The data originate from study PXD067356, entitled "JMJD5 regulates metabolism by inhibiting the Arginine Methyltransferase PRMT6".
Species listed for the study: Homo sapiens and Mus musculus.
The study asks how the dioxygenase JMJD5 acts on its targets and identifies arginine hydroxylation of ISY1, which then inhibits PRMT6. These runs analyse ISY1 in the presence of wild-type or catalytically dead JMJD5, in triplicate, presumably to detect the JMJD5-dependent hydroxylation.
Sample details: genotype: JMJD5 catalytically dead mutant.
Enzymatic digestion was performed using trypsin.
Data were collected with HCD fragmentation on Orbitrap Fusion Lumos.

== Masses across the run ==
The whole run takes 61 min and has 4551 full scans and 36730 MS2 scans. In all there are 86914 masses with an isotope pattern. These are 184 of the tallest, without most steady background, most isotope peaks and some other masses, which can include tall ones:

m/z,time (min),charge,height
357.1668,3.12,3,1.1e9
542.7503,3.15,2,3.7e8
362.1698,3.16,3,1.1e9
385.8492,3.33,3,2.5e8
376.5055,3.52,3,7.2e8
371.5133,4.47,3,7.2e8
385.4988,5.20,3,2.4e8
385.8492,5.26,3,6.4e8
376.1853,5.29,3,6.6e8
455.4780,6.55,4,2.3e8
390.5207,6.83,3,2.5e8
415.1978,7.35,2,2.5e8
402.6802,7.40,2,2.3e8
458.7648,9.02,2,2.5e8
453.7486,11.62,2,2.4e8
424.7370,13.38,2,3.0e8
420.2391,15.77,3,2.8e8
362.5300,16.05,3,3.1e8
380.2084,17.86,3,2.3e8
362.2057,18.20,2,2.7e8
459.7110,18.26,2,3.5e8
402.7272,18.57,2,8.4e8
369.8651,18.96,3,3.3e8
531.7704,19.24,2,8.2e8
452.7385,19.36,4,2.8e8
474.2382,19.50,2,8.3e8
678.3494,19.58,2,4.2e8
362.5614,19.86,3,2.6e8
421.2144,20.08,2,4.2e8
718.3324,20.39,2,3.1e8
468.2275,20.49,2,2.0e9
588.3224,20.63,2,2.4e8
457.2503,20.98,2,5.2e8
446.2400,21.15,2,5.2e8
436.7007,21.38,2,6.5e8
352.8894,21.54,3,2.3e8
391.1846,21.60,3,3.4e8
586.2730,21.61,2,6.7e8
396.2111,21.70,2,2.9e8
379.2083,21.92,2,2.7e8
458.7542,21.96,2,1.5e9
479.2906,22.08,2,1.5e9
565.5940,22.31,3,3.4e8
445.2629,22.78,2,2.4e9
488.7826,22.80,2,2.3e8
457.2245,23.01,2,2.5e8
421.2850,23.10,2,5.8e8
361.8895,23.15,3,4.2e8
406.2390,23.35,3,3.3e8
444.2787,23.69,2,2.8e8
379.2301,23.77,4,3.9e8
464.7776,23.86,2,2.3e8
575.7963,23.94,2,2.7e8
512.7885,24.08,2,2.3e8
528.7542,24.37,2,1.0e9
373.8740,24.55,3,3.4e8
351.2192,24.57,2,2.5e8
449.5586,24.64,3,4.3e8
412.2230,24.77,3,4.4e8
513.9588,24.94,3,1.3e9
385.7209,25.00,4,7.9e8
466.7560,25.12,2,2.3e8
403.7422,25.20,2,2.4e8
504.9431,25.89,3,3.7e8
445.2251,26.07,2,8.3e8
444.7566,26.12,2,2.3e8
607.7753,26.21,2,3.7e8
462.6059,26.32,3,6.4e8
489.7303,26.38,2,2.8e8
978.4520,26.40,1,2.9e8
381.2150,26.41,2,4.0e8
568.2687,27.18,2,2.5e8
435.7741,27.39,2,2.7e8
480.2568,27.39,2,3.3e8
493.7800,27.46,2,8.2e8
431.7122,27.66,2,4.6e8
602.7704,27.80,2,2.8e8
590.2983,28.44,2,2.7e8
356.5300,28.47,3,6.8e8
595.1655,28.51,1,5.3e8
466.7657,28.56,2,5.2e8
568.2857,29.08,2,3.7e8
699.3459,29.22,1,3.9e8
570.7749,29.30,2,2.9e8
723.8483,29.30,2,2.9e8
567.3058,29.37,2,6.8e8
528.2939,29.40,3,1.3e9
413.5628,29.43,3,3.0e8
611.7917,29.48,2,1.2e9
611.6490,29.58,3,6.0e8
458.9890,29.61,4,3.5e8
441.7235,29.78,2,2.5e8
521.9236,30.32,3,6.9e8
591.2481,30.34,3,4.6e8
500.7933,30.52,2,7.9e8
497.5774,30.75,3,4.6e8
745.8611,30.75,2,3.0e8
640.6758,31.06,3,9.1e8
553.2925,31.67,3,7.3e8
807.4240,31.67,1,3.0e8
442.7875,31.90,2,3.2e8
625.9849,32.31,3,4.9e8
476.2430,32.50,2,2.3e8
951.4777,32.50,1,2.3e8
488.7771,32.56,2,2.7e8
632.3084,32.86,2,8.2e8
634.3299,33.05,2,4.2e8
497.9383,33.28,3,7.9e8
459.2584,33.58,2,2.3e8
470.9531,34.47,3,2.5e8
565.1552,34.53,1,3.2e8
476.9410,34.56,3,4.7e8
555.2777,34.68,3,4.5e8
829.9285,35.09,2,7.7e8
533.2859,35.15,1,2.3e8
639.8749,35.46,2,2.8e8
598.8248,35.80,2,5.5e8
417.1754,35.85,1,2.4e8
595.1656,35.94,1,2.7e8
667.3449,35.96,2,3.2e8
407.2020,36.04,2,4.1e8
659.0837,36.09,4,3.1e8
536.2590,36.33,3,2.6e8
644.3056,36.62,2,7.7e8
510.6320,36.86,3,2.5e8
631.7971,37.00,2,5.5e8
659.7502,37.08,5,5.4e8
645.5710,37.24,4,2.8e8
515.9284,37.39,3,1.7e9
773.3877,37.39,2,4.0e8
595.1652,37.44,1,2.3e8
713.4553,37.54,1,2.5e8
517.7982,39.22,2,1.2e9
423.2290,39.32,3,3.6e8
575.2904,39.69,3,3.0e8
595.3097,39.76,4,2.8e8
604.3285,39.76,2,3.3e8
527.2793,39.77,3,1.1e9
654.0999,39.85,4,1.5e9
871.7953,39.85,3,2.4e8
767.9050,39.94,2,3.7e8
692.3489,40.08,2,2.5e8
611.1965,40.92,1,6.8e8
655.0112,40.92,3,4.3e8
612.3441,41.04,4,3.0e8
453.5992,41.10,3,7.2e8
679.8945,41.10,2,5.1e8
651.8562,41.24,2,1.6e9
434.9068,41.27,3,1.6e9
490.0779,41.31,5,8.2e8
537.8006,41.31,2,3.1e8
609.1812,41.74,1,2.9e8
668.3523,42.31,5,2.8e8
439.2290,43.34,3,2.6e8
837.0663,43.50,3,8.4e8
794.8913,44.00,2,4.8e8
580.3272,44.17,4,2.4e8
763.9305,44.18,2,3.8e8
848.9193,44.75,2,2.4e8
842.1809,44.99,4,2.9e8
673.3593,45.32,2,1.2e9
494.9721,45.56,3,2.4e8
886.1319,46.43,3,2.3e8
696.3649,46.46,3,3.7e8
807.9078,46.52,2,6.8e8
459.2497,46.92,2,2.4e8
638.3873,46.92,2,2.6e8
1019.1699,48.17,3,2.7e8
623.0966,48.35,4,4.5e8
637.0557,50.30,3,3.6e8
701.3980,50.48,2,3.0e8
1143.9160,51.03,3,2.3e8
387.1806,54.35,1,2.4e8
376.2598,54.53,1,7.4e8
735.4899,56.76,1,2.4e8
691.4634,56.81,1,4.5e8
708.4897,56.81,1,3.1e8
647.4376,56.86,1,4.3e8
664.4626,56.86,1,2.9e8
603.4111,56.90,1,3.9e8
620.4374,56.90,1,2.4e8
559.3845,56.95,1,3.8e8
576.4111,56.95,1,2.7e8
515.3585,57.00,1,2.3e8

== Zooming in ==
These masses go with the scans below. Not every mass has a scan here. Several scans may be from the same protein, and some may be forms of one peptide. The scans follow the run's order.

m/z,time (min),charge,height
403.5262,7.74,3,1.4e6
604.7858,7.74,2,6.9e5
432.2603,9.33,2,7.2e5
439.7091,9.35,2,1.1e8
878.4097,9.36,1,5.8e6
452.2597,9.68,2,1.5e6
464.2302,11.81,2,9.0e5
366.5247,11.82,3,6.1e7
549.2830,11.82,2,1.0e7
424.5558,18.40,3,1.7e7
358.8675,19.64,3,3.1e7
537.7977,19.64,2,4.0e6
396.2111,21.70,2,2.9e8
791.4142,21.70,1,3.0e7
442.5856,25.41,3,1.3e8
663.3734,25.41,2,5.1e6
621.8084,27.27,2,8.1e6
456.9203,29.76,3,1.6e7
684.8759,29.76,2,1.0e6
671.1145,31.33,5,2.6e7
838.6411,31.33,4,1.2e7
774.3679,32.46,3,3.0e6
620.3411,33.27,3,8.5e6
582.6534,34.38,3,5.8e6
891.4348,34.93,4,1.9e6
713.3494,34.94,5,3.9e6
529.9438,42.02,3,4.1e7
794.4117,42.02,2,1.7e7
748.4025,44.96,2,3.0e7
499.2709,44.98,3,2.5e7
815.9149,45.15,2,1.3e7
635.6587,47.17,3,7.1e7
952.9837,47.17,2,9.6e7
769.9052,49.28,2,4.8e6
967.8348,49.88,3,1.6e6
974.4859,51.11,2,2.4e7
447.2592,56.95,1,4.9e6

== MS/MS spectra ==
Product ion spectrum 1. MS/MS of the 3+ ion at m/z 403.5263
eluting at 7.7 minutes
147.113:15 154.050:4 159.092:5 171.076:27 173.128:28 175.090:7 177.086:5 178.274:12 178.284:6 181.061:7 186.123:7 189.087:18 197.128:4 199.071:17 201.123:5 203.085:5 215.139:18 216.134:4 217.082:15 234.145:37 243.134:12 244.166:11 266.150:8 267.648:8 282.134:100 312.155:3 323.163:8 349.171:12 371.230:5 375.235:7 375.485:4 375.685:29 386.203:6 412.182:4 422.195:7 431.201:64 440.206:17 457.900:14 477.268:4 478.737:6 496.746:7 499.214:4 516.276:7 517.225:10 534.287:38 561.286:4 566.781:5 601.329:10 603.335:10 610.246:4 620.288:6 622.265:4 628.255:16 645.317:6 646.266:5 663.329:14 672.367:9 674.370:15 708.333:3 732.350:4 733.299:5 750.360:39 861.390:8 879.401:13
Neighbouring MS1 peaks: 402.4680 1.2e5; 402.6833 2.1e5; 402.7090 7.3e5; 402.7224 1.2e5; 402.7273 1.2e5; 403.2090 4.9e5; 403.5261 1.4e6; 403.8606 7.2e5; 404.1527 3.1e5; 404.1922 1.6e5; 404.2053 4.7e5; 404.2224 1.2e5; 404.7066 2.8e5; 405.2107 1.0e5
Assignments:
147.113 → y1
234.145 → y2
349.171 → y3
175.090 → y3 2+
477.268 → y4
534.287 → y5
267.648 → y5 2+
663.329 → y6
750.360 → y7
375.685 → y7 2+
879.401 → y8
440.206 → y8 2+
496.746 → y9 2+
217.082 → b2
216.134 → y2-H2O
516.276 → y5-H2O
645.317 → y6-H2O
323.163 → y6-H2O 2+
732.350 → y7-H2O
861.390 → y8-H2O
431.201 → y8-H2O 2+
199.071 → b2-H2O
312.155 → b3-H2O
189.087 → a2
173.128 → int SL-CO
186.123 → int GK
201.123 → int SL
215.139 → int LE-CO
243.134 → int LE
Peptide matches: {"ESLESEGKN(deam)SK": "99%"}
Source protein: Arginyl-tRNA--protein transferase 1 (ATE1, O95260)

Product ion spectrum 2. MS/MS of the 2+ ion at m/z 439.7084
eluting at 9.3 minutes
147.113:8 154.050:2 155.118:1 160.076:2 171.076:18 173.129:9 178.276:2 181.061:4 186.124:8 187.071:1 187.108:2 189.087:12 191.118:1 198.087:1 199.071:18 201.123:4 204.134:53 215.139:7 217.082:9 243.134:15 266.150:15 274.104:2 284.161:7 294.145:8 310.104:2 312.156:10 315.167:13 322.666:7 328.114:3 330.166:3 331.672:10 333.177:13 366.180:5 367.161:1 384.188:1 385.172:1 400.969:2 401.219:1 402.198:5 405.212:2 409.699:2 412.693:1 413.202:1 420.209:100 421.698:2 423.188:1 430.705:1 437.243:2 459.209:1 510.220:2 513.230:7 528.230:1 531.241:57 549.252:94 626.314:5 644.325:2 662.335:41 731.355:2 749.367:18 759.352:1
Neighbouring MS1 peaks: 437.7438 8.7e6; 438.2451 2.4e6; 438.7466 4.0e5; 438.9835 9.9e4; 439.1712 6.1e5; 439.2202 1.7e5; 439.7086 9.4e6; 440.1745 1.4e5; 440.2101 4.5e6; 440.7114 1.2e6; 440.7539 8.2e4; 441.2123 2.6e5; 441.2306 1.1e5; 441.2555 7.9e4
Compared with scan 1, this peptide measures about 330.15 Da lighter. Recurring here: that scan's b2 and y1. Shifted by that mass, divided by the ion's charge: that scan's y5 to 204.134 (y2 here), y6 to 333.177 (y3 here), y7 to 420.209 (y4 here), y8 to 549.252 (y5 here), y9 2+ to 331.672 (y6 2+ here).
Assignments:
147.113 → y1
204.134 → y2
333.177 → y3
420.209 → y4
549.252 → y5
662.335 → y6
331.672 → y6 2+
749.367 → y7
217.082 → b2
330.166 → b3
459.209 → b4
186.124 → y2-H2O
187.108 → y2-NH3
315.167 → y3-H2O
402.198 → y4-H2O
531.241 → y5-H2O
644.325 → y6-H2O
322.666 → y6-H2O 2+
731.355 → y7-H2O
366.180 → y7-H2O 2+
199.071 → b2-H2O
312.156 → b3-H2O
528.230 → b5-H2O
189.087 → a2
430.705 → p-H2O 2+
173.129 → int SL-CO
187.071 → int EG
201.123 → int SL
215.139 → int LE-CO
243.134 → int LE
274.104 → int SEG
Peptide matches: {"ESLESEGK": "99%"}
Source protein: Arginyl-tRNA--protein transferase 1 (ATE1, O95260)

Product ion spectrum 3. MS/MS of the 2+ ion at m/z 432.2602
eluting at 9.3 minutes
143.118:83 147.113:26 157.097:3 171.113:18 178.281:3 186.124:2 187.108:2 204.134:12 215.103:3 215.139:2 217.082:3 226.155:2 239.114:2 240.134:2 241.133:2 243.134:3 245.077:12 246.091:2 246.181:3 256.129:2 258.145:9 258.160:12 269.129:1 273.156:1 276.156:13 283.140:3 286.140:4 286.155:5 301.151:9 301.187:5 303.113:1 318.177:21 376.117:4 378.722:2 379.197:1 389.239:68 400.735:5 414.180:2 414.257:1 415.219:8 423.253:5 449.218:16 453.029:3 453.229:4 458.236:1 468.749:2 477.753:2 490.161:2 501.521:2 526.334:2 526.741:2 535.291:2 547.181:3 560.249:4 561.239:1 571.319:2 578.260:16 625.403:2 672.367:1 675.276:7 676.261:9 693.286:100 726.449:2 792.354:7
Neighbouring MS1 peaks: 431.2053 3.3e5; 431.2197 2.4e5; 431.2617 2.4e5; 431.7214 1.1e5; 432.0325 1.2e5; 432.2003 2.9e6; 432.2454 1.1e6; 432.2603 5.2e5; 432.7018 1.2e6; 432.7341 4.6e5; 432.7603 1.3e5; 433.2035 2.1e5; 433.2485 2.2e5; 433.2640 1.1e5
Assignments:
147.113 → y1
204.134 → y2
301.187 → y3
526.334 → y5
625.403 → y6
726.449 → y7
239.114 → b2
186.124 → y2-H2O
187.108 → y2-NH3
423.253 → p-H2O 2+
Peptide matches: {"HTVPKPGK": "75%", "anything else": "25%"}
Source protein: Arginyl-tRNA--protein transferase 1 (ATE1, O95260), if the peptide is right

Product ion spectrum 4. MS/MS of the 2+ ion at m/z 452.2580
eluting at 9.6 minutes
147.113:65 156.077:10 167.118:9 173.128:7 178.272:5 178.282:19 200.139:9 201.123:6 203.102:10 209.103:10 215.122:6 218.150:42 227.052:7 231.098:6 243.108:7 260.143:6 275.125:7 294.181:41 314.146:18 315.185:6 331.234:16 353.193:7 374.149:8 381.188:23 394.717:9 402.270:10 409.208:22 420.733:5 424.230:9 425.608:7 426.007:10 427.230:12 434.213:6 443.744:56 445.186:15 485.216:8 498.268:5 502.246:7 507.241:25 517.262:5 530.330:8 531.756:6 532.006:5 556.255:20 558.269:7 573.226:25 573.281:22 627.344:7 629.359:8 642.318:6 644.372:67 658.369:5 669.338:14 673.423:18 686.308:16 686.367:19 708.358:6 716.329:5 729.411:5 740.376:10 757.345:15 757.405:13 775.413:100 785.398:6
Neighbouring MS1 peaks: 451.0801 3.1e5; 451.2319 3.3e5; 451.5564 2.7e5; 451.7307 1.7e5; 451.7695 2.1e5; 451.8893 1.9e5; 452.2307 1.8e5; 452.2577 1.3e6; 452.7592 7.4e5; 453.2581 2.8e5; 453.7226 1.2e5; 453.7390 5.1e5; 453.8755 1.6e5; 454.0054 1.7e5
Assignments:
147.113 → y1
218.150 → y2
331.234 → y3
402.270 → y4
530.330 → y5
644.372 → y6
775.413 → y7
260.143 → b2
502.246 → b4
573.281 → b5
686.367 → b6
757.405 → b7
200.139 → y2-H2O
201.123 → y2-NH3
627.344 → y6-NH3
485.216 → b4-NH3
556.255 → b5-NH3
669.338 → b6-NH3
740.376 → b7-NH3
658.369 → a6
729.411 → a7
443.744 → p-NH3 2+
243.108 → int NQ
314.146 → int NQA
374.149 → int MNQ
427.230 → int NQAL
445.186 → int MNQA
Peptide matches: {"KMNQALAK": "99%"}
Source protein: HAUS augmin-like complex subunit 2 (HAUS2, Q9NVX0)

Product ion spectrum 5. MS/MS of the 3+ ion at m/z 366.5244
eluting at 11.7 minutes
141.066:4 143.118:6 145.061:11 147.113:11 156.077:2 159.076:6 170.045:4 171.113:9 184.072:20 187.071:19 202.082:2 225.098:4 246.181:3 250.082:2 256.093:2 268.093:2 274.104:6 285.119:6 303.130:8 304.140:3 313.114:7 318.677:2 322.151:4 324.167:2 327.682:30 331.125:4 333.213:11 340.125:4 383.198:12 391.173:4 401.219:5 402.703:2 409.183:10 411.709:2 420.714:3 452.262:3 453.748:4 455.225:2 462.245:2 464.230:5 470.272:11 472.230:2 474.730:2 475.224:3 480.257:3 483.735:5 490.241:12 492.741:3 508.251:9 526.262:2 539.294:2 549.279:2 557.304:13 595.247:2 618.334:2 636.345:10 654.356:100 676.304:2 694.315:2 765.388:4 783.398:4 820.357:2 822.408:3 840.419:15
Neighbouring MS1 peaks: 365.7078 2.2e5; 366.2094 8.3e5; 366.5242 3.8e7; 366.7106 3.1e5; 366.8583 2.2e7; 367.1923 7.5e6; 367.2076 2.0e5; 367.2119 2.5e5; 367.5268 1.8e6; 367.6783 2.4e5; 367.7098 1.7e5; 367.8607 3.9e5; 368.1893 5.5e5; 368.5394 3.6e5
Assignments:
147.113 → y1
246.181 → y2
333.213 → y3
470.272 → y4
557.304 → y5
654.356 → y6
327.682 → y6 2+
783.398 → y7
840.419 → y8
420.714 → y8 2+
464.230 → y9 2+
492.741 → y10 2+
171.113 → b2
452.262 → y4-H2O
539.294 → y5-H2O
636.345 → y6-H2O
318.677 → y6-H2O 2+
765.388 → y7-H2O
383.198 → y7-H2O 2+
822.408 → y8-H2O
411.709 → y8-H2O 2+
455.225 → y9-H2O 2+
483.735 → y10-H2O 2+
143.118 → a2
549.279 → p 2+
145.061 → int GS
159.076 → int GE-CO
184.072 → int GSG-H2O
187.071 → int GE
202.082 → int GSG
225.098 → int SH
256.093 → int SGE-H2O
274.104 → int SGE
304.140 → int PSH-H2O
322.151 → int PSH
324.167 → int HSV
331.125 → int GSGE
409.183 → int PSHS
508.251 → int PSHSV
Peptide matches: {"LGSGEPSHSVK": "99%"}
Source protein: Arginyl-tRNA--protein transferase 1 (ATE1, O95260)

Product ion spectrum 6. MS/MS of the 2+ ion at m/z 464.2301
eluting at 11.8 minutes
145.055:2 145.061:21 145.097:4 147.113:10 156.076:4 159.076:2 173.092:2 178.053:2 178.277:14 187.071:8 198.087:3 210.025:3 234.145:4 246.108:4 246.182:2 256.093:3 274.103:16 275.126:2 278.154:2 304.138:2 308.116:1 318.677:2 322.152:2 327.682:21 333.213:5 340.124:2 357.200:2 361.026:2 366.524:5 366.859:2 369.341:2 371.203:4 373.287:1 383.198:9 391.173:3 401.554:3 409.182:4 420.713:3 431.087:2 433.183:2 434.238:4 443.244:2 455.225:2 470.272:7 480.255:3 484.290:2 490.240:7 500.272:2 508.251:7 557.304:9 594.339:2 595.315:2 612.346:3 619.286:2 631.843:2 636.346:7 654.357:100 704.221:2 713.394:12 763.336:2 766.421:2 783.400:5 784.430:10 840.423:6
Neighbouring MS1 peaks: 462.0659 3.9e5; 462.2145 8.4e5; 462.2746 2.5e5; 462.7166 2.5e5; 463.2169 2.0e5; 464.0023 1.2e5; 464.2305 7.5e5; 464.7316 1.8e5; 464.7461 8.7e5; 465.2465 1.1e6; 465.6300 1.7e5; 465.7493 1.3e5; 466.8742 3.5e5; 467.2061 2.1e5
Compared with scan 5, the neutral mass is about 170.11 Da lighter. The two peak together, so the shorter may have broken off the longer in the ion source. Recurring here: scan 5's y3, y4, y5, y6, y6 2+, y7, y8 and y8 2+.
Assignments:
147.113 → y1
246.182 → y2
333.213 → y3
470.272 → y4
557.304 → y5
654.357 → y6
327.682 → y6 2+
783.400 → y7
840.423 → y8
420.713 → y8 2+
145.061 → b2
274.103 → b3
391.173 → b8 2+
636.346 → y6-H2O
318.677 → y6-H2O 2+
383.198 → y7-H2O 2+
256.093 → b3-H2O
763.336 → b8-H2O
246.108 → a3
455.225 → p-H2O 2+
159.076 → int GE-CO
187.071 → int GE
304.138 → int PSH-H2O
322.152 → int PSH
409.182 → int PSHS
508.251 → int PSHSV
Peptide matches: {"SGEPSHSVK": "99%"}
Source protein: Arginyl-tRNA--protein transferase 1 (ATE1, O95260)

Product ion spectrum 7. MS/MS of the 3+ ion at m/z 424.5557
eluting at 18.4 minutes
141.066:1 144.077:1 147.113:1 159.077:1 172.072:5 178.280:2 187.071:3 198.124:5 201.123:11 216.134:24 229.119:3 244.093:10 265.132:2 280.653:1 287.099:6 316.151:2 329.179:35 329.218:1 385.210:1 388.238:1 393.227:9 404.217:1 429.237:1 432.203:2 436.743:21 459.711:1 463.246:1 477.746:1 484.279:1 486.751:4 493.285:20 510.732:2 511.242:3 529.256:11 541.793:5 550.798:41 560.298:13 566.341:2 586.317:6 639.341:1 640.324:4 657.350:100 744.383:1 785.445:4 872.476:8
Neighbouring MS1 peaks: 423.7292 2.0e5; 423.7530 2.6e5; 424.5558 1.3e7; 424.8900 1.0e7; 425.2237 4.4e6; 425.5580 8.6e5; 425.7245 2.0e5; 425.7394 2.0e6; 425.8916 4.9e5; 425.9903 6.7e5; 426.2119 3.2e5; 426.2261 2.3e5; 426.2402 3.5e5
Assignments:
147.113 → y1
463.246 → y3
560.298 → y4
280.653 → y4 2+
657.350 → y5
329.179 → y5 2+
785.445 → y6
393.227 → y6 2+
872.476 → y7
436.743 → y7 2+
493.285 → y8 2+
550.798 → y9 2+
586.317 → y10 2+
172.072 → b2
287.099 → b3
640.324 → y5-NH3
484.279 → y8-H2O 2+
541.793 → y9-H2O 2+
144.077 → a2
159.077 → int AD-CO
187.071 → int AD
198.124 → int SK-H2O
201.123 → int LS
216.134 → int SK
229.119 → int DL
316.151 → int DLS
329.218 → int LSK
511.242 → int PPC(cam)R
Peptide matches: {"(carb)-GADLSKPPC(cam)RK": "85%", "anything else": "15%"}
Source protein: Arginyl-tRNA--protein transferase 1 (ATE1, O95260)

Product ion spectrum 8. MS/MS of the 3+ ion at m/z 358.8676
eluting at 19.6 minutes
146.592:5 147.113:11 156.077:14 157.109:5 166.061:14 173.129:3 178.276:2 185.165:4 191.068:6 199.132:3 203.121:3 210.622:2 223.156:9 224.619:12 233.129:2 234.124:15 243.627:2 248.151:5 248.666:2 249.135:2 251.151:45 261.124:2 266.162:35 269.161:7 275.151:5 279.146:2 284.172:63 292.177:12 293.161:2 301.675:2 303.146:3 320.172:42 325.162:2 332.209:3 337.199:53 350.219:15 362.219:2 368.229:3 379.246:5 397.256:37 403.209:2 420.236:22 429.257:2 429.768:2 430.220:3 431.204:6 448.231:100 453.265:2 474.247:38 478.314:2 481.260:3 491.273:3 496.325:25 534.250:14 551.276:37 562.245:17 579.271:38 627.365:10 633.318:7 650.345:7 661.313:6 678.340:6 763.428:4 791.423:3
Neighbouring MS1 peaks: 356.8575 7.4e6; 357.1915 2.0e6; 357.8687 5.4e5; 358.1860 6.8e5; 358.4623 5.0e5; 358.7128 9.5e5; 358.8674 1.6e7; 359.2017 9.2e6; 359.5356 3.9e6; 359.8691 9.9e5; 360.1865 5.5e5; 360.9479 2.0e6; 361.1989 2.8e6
Assignments:
147.113 → y1
284.172 → y2
397.256 → y3
199.132 → y3 2+
496.325 → y4
248.666 → y4 2+
627.365 → y5
320.172 → b2
448.231 → b3
224.619 → b3 2+
579.271 → b4
678.340 → b5
791.423 → b6
266.162 → y2-H2O
379.246 → y3-H2O
478.314 → y4-H2O
303.146 → b2-NH3
430.220 → b3-H2O
431.204 → b3-NH3
562.245 → b4-NH3
661.313 → b5-NH3
292.177 → a2
420.236 → a3
551.276 → a4
650.345 → a5
763.428 → a6
223.156 → int IH-CO
251.151 → int IH
350.219 → int VIH
481.260 → int MVIH
Peptide matches: {"RYQMVIHK": "99%"}
Source protein: Arginyl-tRNA--protein transferase 1 (ATE1, O95260)

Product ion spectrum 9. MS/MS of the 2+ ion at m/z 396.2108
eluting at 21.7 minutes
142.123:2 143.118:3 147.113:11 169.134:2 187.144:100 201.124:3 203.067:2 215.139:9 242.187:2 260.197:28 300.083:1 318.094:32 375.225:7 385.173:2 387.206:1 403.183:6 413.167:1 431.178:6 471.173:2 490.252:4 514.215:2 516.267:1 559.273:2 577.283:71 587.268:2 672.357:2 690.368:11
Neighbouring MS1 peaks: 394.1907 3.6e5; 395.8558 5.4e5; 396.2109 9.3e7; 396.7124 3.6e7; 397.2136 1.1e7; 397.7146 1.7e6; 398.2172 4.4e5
Assignments:
147.113 → y1
260.197 → y2
375.225 → y3
490.252 → y4
577.283 → y5
690.368 → y6
215.139 → b2
242.187 → y2-H2O
559.273 → y5-H2O
672.357 → y6-H2O
514.215 → b5-H2O
187.144 → a2
387.206 → p-H2O 2+
201.124 → int LS
203.067 → int SD
300.083 → int SDD-H2O
318.094 → int SDD
431.178 → int LSDD
Peptide matches: {"TLSDDIK": "99%"}
Source protein: Arginyl-tRNA--protein transferase 1 (ATE1, O95260)

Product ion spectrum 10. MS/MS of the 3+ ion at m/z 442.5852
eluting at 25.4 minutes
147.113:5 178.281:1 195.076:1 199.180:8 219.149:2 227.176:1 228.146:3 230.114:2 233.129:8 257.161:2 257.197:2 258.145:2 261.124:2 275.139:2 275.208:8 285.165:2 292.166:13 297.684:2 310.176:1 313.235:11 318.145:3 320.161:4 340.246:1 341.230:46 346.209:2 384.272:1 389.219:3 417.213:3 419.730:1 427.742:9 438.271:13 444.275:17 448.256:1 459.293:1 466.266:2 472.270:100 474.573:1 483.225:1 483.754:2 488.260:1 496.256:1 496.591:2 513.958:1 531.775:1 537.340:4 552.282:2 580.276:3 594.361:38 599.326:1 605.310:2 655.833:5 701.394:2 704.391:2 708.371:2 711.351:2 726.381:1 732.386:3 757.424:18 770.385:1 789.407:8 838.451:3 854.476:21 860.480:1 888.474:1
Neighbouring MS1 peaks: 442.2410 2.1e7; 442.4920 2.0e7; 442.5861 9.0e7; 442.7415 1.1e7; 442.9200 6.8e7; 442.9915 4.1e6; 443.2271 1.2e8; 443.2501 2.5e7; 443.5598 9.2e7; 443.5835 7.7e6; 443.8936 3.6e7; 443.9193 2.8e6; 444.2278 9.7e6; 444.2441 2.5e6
Assignments:
147.113 → y1
275.208 → y2
438.271 → y3
537.340 → y4
594.361 → y5
297.684 → y5 2+
757.424 → y6
854.476 → y7
427.742 → y7 2+
228.146 → b2
341.230 → b3
472.270 → b4
285.165 → b5 2+
732.386 → b6
789.407 → b7
888.474 → b8
257.197 → y2-H2O
313.235 → a3
444.275 → a4
704.391 → a6
860.480 → a8
233.129 → int PY-CO
261.124 → int PY
292.166 → int YK
318.145 → int PYG
320.161 → int YGV
417.213 → int PYGV
448.256 → int GVYK
483.225 → int YGVY
580.276 → int PYGVY
708.371 → int PYGVYK
Peptide matches: {"RAIMPYGVYKK": "99%"}
Source protein: Arginyl-tRNA--protein transferase 1 (ATE1, O95260)
Further peaks fit a co-eluting peptide: LITQTFSHHNQLAQK (4+), giving b2 227.176, y3 346.209, y4 459.293, y6 701.394, y7 838.451

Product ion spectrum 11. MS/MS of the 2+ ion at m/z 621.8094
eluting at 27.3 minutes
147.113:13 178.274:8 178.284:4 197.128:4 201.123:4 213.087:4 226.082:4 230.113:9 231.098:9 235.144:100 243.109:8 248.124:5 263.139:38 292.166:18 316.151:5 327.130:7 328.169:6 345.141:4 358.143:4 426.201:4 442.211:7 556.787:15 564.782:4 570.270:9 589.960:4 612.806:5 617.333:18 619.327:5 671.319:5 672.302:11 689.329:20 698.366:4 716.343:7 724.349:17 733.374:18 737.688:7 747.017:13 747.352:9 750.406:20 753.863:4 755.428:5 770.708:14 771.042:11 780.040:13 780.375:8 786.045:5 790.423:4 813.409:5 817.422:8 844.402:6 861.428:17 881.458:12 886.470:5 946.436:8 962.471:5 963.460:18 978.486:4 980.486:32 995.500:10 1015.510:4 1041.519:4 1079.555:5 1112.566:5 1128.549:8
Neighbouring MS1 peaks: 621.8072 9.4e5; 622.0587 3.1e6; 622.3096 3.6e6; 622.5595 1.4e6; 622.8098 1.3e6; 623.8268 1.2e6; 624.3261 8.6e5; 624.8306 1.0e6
Assignments:
248.124 → y2
689.329 → y6
817.422 → y7
980.486 → y8
1079.555 → y9
263.139 → b2
426.201 → b3
881.458 → b7
995.500 → b8
230.113 → y2-H2O
231.098 → y2-NH3
345.141 → y3-NH3
671.319 → y6-H2O
672.302 → y6-NH3
962.471 → y8-H2O
963.460 → y8-NH3
235.144 → a2
612.806 → p-H2O 2+
197.128 → int PV
243.109 → int NQ
292.166 → int YK
328.169 → int PVM
442.211 → int PVMN
570.270 → int PVMNQ
Peptide matches: {"YVYKPVMNQT": "90%"}
Source protein: Arginyl-tRNA--protein transferase 1 (ATE1, O95260)

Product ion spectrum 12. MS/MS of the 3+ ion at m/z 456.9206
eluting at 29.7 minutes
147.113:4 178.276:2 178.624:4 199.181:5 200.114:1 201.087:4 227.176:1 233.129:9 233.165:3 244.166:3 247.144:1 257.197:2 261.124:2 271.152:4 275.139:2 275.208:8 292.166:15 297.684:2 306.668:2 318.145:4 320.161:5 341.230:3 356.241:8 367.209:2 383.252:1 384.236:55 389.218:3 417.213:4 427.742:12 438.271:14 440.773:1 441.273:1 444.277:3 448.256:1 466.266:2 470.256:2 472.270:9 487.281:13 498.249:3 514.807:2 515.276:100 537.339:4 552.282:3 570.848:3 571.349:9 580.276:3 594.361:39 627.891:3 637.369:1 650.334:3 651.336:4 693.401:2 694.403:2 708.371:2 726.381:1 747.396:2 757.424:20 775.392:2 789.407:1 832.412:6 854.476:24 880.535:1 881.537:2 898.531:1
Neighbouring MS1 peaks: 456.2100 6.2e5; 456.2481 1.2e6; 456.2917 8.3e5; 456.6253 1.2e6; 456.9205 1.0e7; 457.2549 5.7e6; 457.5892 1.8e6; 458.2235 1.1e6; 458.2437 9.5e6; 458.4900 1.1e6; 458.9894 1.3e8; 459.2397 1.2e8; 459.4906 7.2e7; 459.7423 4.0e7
Against scan 10, this peptide measures about 43.01 Da heavier. Recurring here: that scan's y2, y3, y4, y5, y5 2+, y6, y7 and y7 2+. Moved by the same mass, divided by the ion's charge: scan 10's b2 to 271.152, b3 to 384.236, b4 to 515.276, b5 2+ to 306.668, b6 to 775.392.
Assignments:
147.113 → y1
275.208 → y2
438.271 → y3
537.339 → y4
594.361 → y5
297.684 → y5 2+
757.424 → y6
854.476 → y7
427.742 → y7 2+
200.114 → b1
271.152 → b2
384.236 → b3
515.276 → b4
306.668 → b5 2+
775.392 → b6
832.412 → b7
257.197 → y2-H2O
367.209 → b3-NH3
498.249 → b4-NH3
356.241 → a3
487.281 → a4
747.396 → a6
233.129 → int PY-CO
261.124 → int PY
292.166 → int YK
318.145 → int PYG
320.161 → int YGV
417.213 → int PYGV
448.256 → int GVYK
580.276 → int PYGVY
708.371 → int PYGVYK
Peptide matches: {"(carb)-RAIMPYGVYKK": "90%"}
Source protein: Arginyl-tRNA--protein transferase 1 (ATE1, O95260)

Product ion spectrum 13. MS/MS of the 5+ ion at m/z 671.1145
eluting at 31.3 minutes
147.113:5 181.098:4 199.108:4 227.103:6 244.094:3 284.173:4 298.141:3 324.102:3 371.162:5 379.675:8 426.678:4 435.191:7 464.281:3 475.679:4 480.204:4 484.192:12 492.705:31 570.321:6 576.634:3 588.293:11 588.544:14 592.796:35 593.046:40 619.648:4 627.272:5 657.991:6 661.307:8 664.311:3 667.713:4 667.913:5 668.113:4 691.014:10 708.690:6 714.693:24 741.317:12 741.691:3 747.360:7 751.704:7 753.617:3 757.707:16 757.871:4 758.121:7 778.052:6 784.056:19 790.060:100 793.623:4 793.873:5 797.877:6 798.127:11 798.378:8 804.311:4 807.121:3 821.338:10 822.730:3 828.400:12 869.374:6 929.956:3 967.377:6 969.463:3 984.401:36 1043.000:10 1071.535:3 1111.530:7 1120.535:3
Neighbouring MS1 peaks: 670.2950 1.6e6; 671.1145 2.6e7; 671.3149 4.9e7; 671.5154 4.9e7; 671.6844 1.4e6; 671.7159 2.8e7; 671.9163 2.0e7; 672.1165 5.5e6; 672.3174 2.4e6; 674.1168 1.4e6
Assignments:
147.113 → y1
284.173 → y2
464.281 → y7 2+
570.321 → y9 2+
576.634 → y14 3+
619.648 → y15 3+
657.991 → y16 3+
691.014 → y17 3+
1071.535 → y18 2+
714.693 → y18 3+
757.707 → y19 3+
790.060 → y20 3+
828.400 → y21 3+
324.102 → b2
480.204 → b3
627.272 → b4
741.317 → b5
371.162 → b5 2+
869.374 → b6
435.191 → b6 2+
984.401 → b7
492.705 → b7 2+
426.678 → b6-NH3 2+
967.377 → b7-NH3
484.192 → b7-NH3 2+
667.713 → p-NH3 5+
199.108 → int PE-CO
227.103 → int PE
244.094 → int QD
298.141 → int PEA
667.913 → p-NH3 5+ isotope
668.113 → p-NH3 5+ 2nd isotope
Peptide matches: {"YC(cam)RFNQDPEAVDEDRSTEPDRLQVFHK": "99%"}
Source protein: Arginyl-tRNA--protein transferase 1 (ATE1, O95260)

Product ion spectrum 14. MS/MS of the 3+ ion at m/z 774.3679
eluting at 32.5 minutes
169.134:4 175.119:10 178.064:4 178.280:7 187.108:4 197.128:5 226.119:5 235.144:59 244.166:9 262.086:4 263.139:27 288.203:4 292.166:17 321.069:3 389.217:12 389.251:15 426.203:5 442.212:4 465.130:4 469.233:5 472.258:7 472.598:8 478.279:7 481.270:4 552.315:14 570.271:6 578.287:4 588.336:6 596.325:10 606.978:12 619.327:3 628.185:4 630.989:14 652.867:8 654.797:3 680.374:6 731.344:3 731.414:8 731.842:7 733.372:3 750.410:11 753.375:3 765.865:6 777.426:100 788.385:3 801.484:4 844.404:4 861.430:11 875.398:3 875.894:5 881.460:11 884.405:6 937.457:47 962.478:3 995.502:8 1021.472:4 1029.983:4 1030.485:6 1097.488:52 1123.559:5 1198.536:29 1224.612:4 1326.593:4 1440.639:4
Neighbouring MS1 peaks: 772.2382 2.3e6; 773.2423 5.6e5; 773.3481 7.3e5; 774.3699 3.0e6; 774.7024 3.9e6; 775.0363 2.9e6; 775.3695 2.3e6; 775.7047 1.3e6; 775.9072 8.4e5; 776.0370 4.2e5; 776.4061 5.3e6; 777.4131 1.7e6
Against scan 11, the neutral mass is about 1078.48 Da heavier. Recurring here: scan 11's b2, b3, b7 and b8. Shifted by that mass: scan 11's y2 to 1326.593 (y10 here).
Assignments:
175.119 → y1
288.203 → y2
389.251 → y3
552.315 → y4
680.374 → y5
777.426 → y6
389.217 → y6 2+
937.457 → y7
469.233 → y7 2+
1097.488 → y8
1198.536 → y9
1326.593 → y10
1440.639 → y11
884.405 → y14 2+
1029.983 → y16 2+
263.139 → b2
426.203 → b3
881.460 → b7
995.502 → b8
1123.559 → b9
1224.612 → b10
654.797 → y10-H2O 2+
875.398 → y14-H2O 2+
875.894 → y14-NH3 2+
1021.472 → y16-NH3 2+
235.144 → a2
169.134 → int PV-CO
197.128 → int PV
226.119 → int PQ
262.086 → int TC(cam)
292.166 → int YK
321.069 → int C(cam)C(cam)
442.212 → int PVMN
570.271 → int PVMNQ
1030.485 → y16 2+ isotope
Peptide matches: {"YVYKPVMNQTC(cam)C(cam)PQYTIR": "99%"}
Source protein: Arginyl-tRNA--protein transferase 1 (ATE1, O95260)

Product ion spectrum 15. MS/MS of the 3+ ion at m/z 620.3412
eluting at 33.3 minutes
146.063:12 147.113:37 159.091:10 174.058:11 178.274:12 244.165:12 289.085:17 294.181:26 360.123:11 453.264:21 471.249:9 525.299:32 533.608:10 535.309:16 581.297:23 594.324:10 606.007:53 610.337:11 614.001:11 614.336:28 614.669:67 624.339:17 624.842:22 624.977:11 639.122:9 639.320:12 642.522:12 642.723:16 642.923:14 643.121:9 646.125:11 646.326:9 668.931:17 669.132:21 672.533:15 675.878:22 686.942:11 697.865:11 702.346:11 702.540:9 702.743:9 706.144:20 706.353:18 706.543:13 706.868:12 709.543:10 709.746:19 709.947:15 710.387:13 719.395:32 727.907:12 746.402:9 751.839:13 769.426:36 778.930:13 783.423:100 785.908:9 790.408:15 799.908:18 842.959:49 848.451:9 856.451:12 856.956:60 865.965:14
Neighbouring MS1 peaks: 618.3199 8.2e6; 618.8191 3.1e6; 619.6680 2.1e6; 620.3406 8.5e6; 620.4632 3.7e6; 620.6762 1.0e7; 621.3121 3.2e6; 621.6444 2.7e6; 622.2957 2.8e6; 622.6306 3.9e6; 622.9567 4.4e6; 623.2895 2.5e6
Assignments:
147.113 → y1
294.181 → y2
790.408 → y7
525.299 → y14 3+
535.309 → b9 2+
675.878 → b12 2+
719.395 → b13 2+
783.423 → b14 2+
856.956 → b15 2+
778.930 → y14-NH3 2+
842.959 → y15-H2O 2+
710.387 → b13-H2O 2+
848.451 → b15-NH3 2+
614.336 → p-H2O 3+
614.669 → p-NH3 3+
Peptide matches: {"(carb)-LEVRVVRSSPPSSQFK": "25%", "anything else": "75%"}
Source protein: Arginyl-tRNA--protein transferase 1 (ATE1, O95260), if the peptide is right

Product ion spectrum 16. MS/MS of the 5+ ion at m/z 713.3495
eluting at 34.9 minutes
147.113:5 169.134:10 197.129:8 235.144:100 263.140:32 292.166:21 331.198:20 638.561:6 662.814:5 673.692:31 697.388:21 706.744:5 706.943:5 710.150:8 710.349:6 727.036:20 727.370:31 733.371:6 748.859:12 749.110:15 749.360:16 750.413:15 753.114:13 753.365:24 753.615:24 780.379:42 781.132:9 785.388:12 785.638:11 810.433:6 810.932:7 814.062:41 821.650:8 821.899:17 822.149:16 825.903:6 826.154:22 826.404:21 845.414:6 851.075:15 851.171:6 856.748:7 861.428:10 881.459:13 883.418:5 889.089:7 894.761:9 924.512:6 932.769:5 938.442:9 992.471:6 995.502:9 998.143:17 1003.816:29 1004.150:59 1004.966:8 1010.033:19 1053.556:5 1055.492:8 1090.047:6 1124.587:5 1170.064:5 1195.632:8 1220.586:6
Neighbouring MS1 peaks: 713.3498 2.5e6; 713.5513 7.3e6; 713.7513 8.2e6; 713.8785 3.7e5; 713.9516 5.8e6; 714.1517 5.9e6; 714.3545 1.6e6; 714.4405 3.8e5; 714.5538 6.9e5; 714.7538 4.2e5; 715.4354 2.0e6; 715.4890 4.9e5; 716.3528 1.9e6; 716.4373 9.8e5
Against scan 14, the neutral mass is about 1241.63 Da heavier. The peaks in common include that scan's b2, b7 and b8. Moved by the same mass, divided by the ion's charge: that scan's y6 2+ to 1010.033 (y16 2+ here), y7 2+ to 1090.047 (y17 2+ here).
Assignments:
147.113 → y1
331.198 → y3
1010.033 → y16 2+
673.692 → y16 3+
1090.047 → y17 2+
727.036 → y17 3+
1170.064 → y18 2+
780.379 → y18 3+
1220.586 → y19 2+
814.062 → y19 3+
856.748 → y20 3+
894.761 → y21 3+
938.442 → y22 3+
1003.816 → y24 3+
263.140 → b2
750.413 → b6
881.459 → b7
995.502 → b8
235.144 → a2
169.134 → int PV-CO
197.129 → int PV
292.166 → int YK
727.370 → y17 3+ isotope
1004.150 → y24 3+ isotope
Peptide matches: {"YVYKPVMNQTC(cam)C(cam)PQYTIRC(cam)RPLQFQPSK": "90%"}
Source protein: Arginyl-tRNA--protein transferase 1 (ATE1, O95260)

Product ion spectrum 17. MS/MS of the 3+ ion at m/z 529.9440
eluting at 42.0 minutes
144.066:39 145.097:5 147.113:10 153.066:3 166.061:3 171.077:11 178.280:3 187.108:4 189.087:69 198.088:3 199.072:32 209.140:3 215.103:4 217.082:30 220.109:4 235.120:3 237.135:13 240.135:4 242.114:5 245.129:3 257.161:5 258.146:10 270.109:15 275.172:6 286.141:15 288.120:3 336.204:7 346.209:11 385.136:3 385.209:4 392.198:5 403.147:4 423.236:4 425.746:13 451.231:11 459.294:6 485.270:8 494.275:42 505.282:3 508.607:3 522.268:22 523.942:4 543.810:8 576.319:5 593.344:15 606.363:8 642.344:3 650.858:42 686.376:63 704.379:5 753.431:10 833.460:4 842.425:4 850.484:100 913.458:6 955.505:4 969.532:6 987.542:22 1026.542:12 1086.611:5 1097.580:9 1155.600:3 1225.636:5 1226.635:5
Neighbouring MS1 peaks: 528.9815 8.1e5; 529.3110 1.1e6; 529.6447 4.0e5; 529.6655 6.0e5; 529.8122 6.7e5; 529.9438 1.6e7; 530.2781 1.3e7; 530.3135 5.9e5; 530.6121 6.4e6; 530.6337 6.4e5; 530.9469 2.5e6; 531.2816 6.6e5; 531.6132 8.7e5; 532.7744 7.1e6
Assignments:
147.113 → y1
275.172 → y2
346.209 → y3
459.294 → y4
606.363 → y5
753.431 → y6
850.484 → y7
425.746 → y7 2+
987.542 → y8
494.275 → y8 2+
1086.611 → y9
543.810 → y9 2+
593.344 → y10 2+
650.858 → y11 2+
686.376 → y12 2+
217.082 → b2
288.120 → b3
403.147 → b4
257.161 → y2-H2O
258.146 → y2-NH3
833.460 → y7-NH3
642.344 → y11-NH3 2+
199.072 → b2-H2O
270.109 → b3-H2O
385.136 → b4-H2O
189.087 → a2
523.942 → p-H2O 3+
187.108 → int DV-CO
209.140 → int VH-CO
215.103 → int DV
235.120 → int HP
237.135 → int VH
245.129 → int PF
286.141 → int ADV
336.204 → int VVH
385.209 → int ADVV
392.198 → int PFF
451.231 → int DVVH
505.282 → int PFFL
576.319 → int PFFLA
704.379 → int PFFLAQ
Peptide matches: {"DTADVVHPFFLAQK": "99%"}
Source protein: HAUS augmin-like complex subunit 2 (HAUS2, Q9NVX0)

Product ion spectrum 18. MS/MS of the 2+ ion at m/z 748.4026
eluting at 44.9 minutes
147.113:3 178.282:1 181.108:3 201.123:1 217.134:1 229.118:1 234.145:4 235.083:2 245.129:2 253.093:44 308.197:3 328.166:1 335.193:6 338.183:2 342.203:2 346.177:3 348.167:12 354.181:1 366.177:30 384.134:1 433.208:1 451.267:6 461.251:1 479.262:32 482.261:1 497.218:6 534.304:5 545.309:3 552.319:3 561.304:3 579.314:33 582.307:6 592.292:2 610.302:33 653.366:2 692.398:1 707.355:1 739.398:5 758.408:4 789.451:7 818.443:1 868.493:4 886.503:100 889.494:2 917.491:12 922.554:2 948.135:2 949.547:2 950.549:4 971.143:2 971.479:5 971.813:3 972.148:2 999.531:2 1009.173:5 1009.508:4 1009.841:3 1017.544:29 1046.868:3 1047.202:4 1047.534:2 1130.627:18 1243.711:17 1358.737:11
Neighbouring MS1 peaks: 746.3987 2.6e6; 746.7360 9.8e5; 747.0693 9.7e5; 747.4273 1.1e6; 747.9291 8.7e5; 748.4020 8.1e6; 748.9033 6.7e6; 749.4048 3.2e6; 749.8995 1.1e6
Assignments:
147.113 → y1
234.145 → y2
335.193 → y3
482.261 → y4
579.314 → y5
692.398 → y6
789.451 → y7
886.503 → y8
1017.544 → y9
1130.627 → y10
1243.711 → y11
1358.737 → y12
253.093 → b2
366.177 → b3
479.262 → b4
610.302 → b5
707.355 → b6
354.181 → b6 2+
917.491 → b8
561.304 → y5-H2O
868.493 → y8-H2O
999.531 → y9-H2O
235.083 → b2-H2O
348.167 → b3-H2O
461.251 → b4-H2O
592.292 → b5-H2O
338.183 → a3
451.267 → a4
582.307 → a5
889.494 → a8
739.398 → p-H2O 2+
201.123 → int DI-CO
217.134 → int PF-CO
229.118 → int DI
245.129 → int PF
308.197 → int PPL
328.166 → int PFT-H2O
342.203 → int DII
346.177 → int PFT
433.208 → int PFTS
552.319 → int PPLPF
653.366 → int PPLPFT
Peptide matches: {"HDIIMPPLPFTSK": "99%"}
Source protein: HAUS augmin-like complex subunit 2 (HAUS2, Q9NVX0)

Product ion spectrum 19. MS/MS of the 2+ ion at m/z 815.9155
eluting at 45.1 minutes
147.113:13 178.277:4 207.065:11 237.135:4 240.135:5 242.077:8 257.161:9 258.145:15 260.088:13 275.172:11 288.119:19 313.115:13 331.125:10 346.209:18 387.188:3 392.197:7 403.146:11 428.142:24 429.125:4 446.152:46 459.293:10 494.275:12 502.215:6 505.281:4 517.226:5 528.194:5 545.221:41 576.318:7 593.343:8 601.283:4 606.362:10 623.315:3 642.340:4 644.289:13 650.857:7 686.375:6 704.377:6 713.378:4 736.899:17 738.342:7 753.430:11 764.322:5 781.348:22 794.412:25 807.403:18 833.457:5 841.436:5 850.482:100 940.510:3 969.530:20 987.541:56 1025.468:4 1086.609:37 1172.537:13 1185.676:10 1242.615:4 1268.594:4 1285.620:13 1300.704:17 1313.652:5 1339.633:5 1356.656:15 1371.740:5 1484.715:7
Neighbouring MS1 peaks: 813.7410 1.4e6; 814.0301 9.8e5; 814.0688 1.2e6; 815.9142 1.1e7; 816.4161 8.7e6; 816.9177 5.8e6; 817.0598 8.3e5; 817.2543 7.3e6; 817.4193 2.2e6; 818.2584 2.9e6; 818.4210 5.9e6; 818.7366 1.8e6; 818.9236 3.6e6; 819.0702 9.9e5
Compared with scan 17, this peptide measures about 43.01 Da heavier. Shared peaks include scan 17's y6, y7, y8, y8 2+, y9, y10 2+, y11 2+ and y12 2+. Moved by the same mass: scan 17's b2 to 260.088, b3 to 331.125, b4 to 446.152.
Assignments:
147.113 → y1
275.172 → y2
346.209 → y3
459.293 → y4
606.362 → y5
753.430 → y6
850.482 → y7
987.541 → y8
494.275 → y8 2+
1086.609 → y9
1185.676 → y10
593.343 → y10 2+
1300.704 → y11
650.857 → y11 2+
1371.740 → y12
686.375 → y12 2+
736.899 → y13 2+
260.088 → b2
331.125 → b3
446.152 → b4
545.221 → b5
644.289 → b6
781.348 → b7
1025.468 → b9
1172.537 → b10
1285.620 → b11
1356.656 → b12
1484.715 → b13
257.161 → y2-H2O
258.145 → y2-NH3
833.457 → y7-NH3
642.340 → y11-NH3 2+
242.077 → b2-H2O
313.115 → b3-H2O
428.142 → b4-H2O
517.226 → a5
807.403 → p-NH3 2+
237.135 → int VH
288.119 → int TAD
387.188 → int TADV
392.197 → int PFF
505.281 → int PFFL
576.318 → int PFFLA
704.377 → int PFFLAQ
Peptide matches: {"(carb)-DTADVVHPFFLAQK": "55%", "anything else": "45%"}
Source protein: HAUS augmin-like complex subunit 2 (HAUS2, Q9NVX0), if the peptide is right

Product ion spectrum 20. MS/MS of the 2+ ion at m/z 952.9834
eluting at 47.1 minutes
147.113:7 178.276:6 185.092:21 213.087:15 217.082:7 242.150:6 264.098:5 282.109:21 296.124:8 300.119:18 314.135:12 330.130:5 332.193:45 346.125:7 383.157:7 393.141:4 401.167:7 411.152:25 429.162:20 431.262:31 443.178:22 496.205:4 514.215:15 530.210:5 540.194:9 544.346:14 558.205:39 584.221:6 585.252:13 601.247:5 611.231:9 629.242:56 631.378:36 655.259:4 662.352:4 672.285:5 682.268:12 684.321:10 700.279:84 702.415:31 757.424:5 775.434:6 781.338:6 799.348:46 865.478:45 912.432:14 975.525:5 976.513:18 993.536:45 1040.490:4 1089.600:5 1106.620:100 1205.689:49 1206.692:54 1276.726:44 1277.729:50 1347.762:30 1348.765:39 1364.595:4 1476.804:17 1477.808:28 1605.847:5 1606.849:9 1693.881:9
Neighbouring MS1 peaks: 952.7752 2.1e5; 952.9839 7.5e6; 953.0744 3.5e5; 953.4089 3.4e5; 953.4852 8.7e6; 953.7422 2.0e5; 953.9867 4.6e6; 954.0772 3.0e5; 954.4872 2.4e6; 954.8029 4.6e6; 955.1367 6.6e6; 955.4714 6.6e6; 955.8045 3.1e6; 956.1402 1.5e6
Assignments:
147.113 → y1
332.193 → y3
431.262 → y4
544.346 → y5
631.378 → y6
702.415 → y7
865.478 → y8
993.536 → y9
1106.620 → y10
1205.689 → y11
1276.726 → y12
1347.762 → y13
1476.804 → y14
1605.847 → y15
213.087 → b2
300.119 → b3
429.162 → b4
558.205 → b5
629.242 → b6
700.279 → b7
799.348 → b8
912.432 → b9
1040.490 → b10
975.525 → y9-H2O
976.513 → y9-NH3
1089.600 → y10-NH3
282.109 → b3-H2O
411.152 → b4-H2O
540.194 → b5-H2O
611.231 → b6-H2O
682.268 → b7-H2O
781.338 → b8-H2O
185.092 → a2
401.167 → a4
530.210 → a5
601.247 → a6
672.285 → a7
217.082 → int SE
242.150 → int LQ
296.124 → int PSE-H2O
314.135 → int PSE
330.130 → int EEA
346.125 → int SEE
443.178 → int PSEE
514.215 → int PSEEA
585.252 → int PSEEAA
1206.692 → y11 isotope
1277.729 → y12 isotope
1348.765 → y13 isotope
1477.808 → y14 isotope
1606.849 → y15 isotope
Peptide matches: {"DPSEEAAVLQYASLVGQK": "99%"}
Source protein: Arginyl-tRNA--protein transferase 1 (ATE1, O95260)

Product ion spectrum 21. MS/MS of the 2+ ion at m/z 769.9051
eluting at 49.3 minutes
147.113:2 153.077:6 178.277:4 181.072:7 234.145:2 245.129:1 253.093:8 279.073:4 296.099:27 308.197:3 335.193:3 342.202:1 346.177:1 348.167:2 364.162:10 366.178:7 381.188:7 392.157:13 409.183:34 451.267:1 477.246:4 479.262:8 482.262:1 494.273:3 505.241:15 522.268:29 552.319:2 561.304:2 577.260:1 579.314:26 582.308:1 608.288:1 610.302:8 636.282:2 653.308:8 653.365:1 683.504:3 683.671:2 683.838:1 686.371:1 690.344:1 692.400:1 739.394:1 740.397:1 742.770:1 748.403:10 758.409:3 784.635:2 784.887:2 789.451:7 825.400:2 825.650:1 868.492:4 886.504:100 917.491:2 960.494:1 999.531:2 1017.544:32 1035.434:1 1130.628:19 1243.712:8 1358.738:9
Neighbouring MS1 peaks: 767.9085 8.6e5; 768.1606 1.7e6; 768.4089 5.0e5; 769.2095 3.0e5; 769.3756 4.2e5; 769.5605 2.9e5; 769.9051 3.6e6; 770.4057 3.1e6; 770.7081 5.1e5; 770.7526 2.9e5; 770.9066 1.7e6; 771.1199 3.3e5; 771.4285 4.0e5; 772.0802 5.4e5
Against scan 18, the neutral mass is about 43.00 Da heavier. Shared peaks include that scan's y5, y6, y7, y8, y9, y10, y11 and y12. Shifted by that mass: that scan's b2 to 296.099, b3 to 409.183, b4 to 522.268, b5 to 653.308, b8 to 960.494.
Assignments:
147.113 → y1
234.145 → y2
335.193 → y3
482.262 → y4
579.314 → y5
692.400 → y6
789.451 → y7
886.504 → y8
1017.544 → y9
1130.628 → y10
1243.712 → y11
1358.738 → y12
181.072 → b1
296.099 → b2
409.183 → b3
522.268 → b4
653.308 → b5
960.494 → b8
561.304 → y5-H2O
868.492 → y8-H2O
999.531 → y9-H2O
153.077 → a1
381.188 → a3
494.273 → a4
245.129 → int PF
308.197 → int PPL
342.202 → int DII
346.177 → int PFT
552.319 → int PPLPF
653.365 → int PPLPFT
Peptide matches: {"(carb)-HDIIMPPLPFTSK": "90%"}
Source protein: HAUS augmin-like complex subunit 2 (HAUS2, Q9NVX0)

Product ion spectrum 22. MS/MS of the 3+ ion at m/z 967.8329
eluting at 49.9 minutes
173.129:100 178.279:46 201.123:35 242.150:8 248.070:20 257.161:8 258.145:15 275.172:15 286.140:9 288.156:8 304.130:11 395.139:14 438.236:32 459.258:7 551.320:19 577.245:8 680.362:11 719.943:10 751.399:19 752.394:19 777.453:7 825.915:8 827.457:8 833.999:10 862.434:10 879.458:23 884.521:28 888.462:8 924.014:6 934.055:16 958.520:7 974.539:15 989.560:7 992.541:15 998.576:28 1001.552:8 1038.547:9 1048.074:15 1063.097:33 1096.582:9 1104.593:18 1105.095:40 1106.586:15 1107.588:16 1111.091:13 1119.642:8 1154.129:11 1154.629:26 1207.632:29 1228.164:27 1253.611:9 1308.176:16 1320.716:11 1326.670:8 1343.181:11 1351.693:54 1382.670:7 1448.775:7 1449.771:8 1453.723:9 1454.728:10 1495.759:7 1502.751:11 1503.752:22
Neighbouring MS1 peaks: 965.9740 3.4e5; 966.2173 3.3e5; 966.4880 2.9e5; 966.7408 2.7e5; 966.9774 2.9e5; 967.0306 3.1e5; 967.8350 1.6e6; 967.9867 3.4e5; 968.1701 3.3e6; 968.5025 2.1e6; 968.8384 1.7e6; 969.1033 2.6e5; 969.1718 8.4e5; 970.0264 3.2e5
Assignments:
275.172 → y2
438.236 → y3
551.320 → y4
680.362 → y5
751.399 → y6
879.458 → y7
992.541 → y8
1106.586 → y9
1207.632 → y10
1320.716 → y11
1448.775 → y12
1104.593 → y18 2+
1154.129 → y19 2+
201.123 → b2
288.156 → b3
1453.723 → b12
257.161 → y2-H2O
258.145 → y2-NH3
862.434 → y7-NH3
974.539 → y8-H2O
577.245 → b5-H2O
173.129 → a2
242.150 → int LQ
248.070 → int SC(cam)
395.139 → int SC(cam)F
1105.095 → y18 2+ isotope
1107.588 → y9 isotope
1154.629 → y19 2+ isotope
1449.771 → y12 isotope
1454.728 → b12 isotope
Peptide matches: {"TVSC(cam)FVNFTRLQQITNIQAEIYQK": "99%"}
Source protein: HAUS augmin-like complex subunit 2 (HAUS2, Q9NVX0)

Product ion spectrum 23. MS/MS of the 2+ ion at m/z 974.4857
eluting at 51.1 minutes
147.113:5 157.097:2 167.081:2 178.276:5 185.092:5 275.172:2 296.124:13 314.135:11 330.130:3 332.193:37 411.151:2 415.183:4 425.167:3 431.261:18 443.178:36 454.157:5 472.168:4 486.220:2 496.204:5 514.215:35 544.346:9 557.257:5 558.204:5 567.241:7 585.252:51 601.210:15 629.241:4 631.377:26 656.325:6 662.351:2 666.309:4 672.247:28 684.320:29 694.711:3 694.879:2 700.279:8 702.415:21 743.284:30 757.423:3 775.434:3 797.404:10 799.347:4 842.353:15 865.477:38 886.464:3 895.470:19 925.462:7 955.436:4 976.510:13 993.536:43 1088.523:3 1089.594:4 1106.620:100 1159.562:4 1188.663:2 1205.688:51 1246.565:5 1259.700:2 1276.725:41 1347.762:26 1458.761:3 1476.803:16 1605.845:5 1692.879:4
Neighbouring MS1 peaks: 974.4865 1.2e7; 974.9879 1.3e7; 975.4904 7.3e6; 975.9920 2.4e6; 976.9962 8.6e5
Relative to scan 20, this peptide measures about 43.00 Da heavier. Shared peaks include scan 20's y8, y9, y10, y11, y12, y13, y14 and y15. Moved by the same mass: that scan's b4 to 472.168, b5 to 601.210, b6 to 672.247, b7 to 743.284, b8 to 842.353.
Assignments:
147.113 → y1
275.172 → y2
332.193 → y3
431.261 → y4
544.346 → y5
631.377 → y6
702.415 → y7
865.477 → y8
993.536 → y9
1106.620 → y10
1205.688 → y11
1276.725 → y12
1347.762 → y13
1476.803 → y14
1605.845 → y15
1692.879 → y16
895.470 → y17 2+
472.168 → b4
601.210 → b5
672.247 → b6
743.284 → b7
842.353 → b8
955.436 → b9
1246.565 → b11
976.510 → y9-NH3
1089.594 → y10-NH3
1188.663 → y11-NH3
1259.700 → y12-NH3
886.464 → y17-H2O 2+
454.157 → b4-H2O
157.097 → int VG
167.081 → int PS-H2O
185.092 → int PS
296.124 → int PSE-H2O
314.135 → int PSE
330.130 → int EEA
443.178 → int PSEE
514.215 → int PSEEA
585.252 → int PSEEAA
Peptide matches: {"(carb)-DPSEEAAVLQYASLVGQK": "85%", "anything else": "15%"}
Source protein: Arginyl-tRNA--protein transferase 1 (ATE1, O95260)

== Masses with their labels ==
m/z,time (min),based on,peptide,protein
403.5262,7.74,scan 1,ESLESEGKN(deam)SK,ATE1
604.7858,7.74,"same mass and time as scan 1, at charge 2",ESLESEGKN(deam)SK,ATE1
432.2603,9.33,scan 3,HTVPKPGK (uncertain),"ATE1, if the peptide is right"
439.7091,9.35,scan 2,ESLESEGK,ATE1
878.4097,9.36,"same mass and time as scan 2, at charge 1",ESLESEGK,ATE1
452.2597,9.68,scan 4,KMNQALAK,HAUS2
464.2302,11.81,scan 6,SGEPSHSVK,ATE1
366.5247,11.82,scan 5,LGSGEPSHSVK,ATE1
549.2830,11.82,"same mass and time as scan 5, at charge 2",LGSGEPSHSVK,ATE1
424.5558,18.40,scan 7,(carb)-GADLSKPPC(cam)RK,ATE1
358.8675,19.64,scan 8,RYQMVIHK,ATE1
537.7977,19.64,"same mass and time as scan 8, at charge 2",RYQMVIHK,ATE1
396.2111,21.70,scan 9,TLSDDIK,ATE1
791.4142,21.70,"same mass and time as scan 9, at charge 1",TLSDDIK,ATE1
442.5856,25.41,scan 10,RAIMPYGVYKK,ATE1
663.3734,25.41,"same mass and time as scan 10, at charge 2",RAIMPYGVYKK,ATE1
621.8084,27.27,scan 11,YVYKPVMNQT,ATE1
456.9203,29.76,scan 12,(carb)-RAIMPYGVYKK,ATE1
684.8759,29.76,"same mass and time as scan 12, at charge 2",(carb)-RAIMPYGVYKK,ATE1
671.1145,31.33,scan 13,YC(cam)RFNQDPEAVDEDRSTEPDRLQVFHK,ATE1
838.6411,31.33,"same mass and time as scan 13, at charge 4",YC(cam)RFNQDPEAVDEDRSTEPDRLQVFHK,ATE1
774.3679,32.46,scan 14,YVYKPVMNQTC(cam)C(cam)PQYTIR,ATE1
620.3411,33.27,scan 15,(carb)-LEVRVVRSSPPSSQFK (only a guess),"ATE1, if the peptide is right"
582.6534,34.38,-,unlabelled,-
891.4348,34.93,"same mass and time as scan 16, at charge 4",YVYKPVMNQTC(cam)C(cam)PQYTIRC(cam)RPLQFQPSK,ATE1
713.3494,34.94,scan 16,YVYKPVMNQTC(cam)C(cam)PQYTIRC(cam)RPLQFQPSK,ATE1
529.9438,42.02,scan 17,DTADVVHPFFLAQK,HAUS2
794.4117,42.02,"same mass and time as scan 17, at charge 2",DTADVVHPFFLAQK,HAUS2
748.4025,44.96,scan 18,HDIIMPPLPFTSK,HAUS2
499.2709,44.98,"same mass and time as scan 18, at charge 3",HDIIMPPLPFTSK,HAUS2
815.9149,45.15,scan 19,(carb)-DTADVVHPFFLAQK (uncertain),"HAUS2, if the peptide is right"
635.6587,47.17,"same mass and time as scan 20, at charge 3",DPSEEAAVLQYASLVGQK,ATE1
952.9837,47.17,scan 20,DPSEEAAVLQYASLVGQK,ATE1
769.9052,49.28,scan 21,(carb)-HDIIMPPLPFTSK,HAUS2
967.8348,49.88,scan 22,TVSC(cam)FVNFTRLQQITNIQAEIYQK,HAUS2
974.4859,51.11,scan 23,(carb)-DPSEEAAVLQYASLVGQK,ATE1
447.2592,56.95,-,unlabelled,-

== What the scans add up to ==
- Scans 1, 2, 5, 6, 7, 8, 9, 10, 11, 12, 13, 14, 16, 20 and 23: 13 peptides of Arginyl-tRNA--protein transferase 1 (ATE1, O95260). These scans cover residues 61-88, 142-159, 177-187, 197-207, 297-304, 450-487 and 491-508 of its 518 residues. Scans 3 and 15 may belong here too.
- Scans 4, 17, 18, 21 and 22: 4 peptides of HAUS augmin-like complex subunit 2 (HAUS2, Q9NVX0). These scans cover residues 40-63, 75-88, 165-172 and 214-226 of its 235 residues. Scan 19 may belong here too.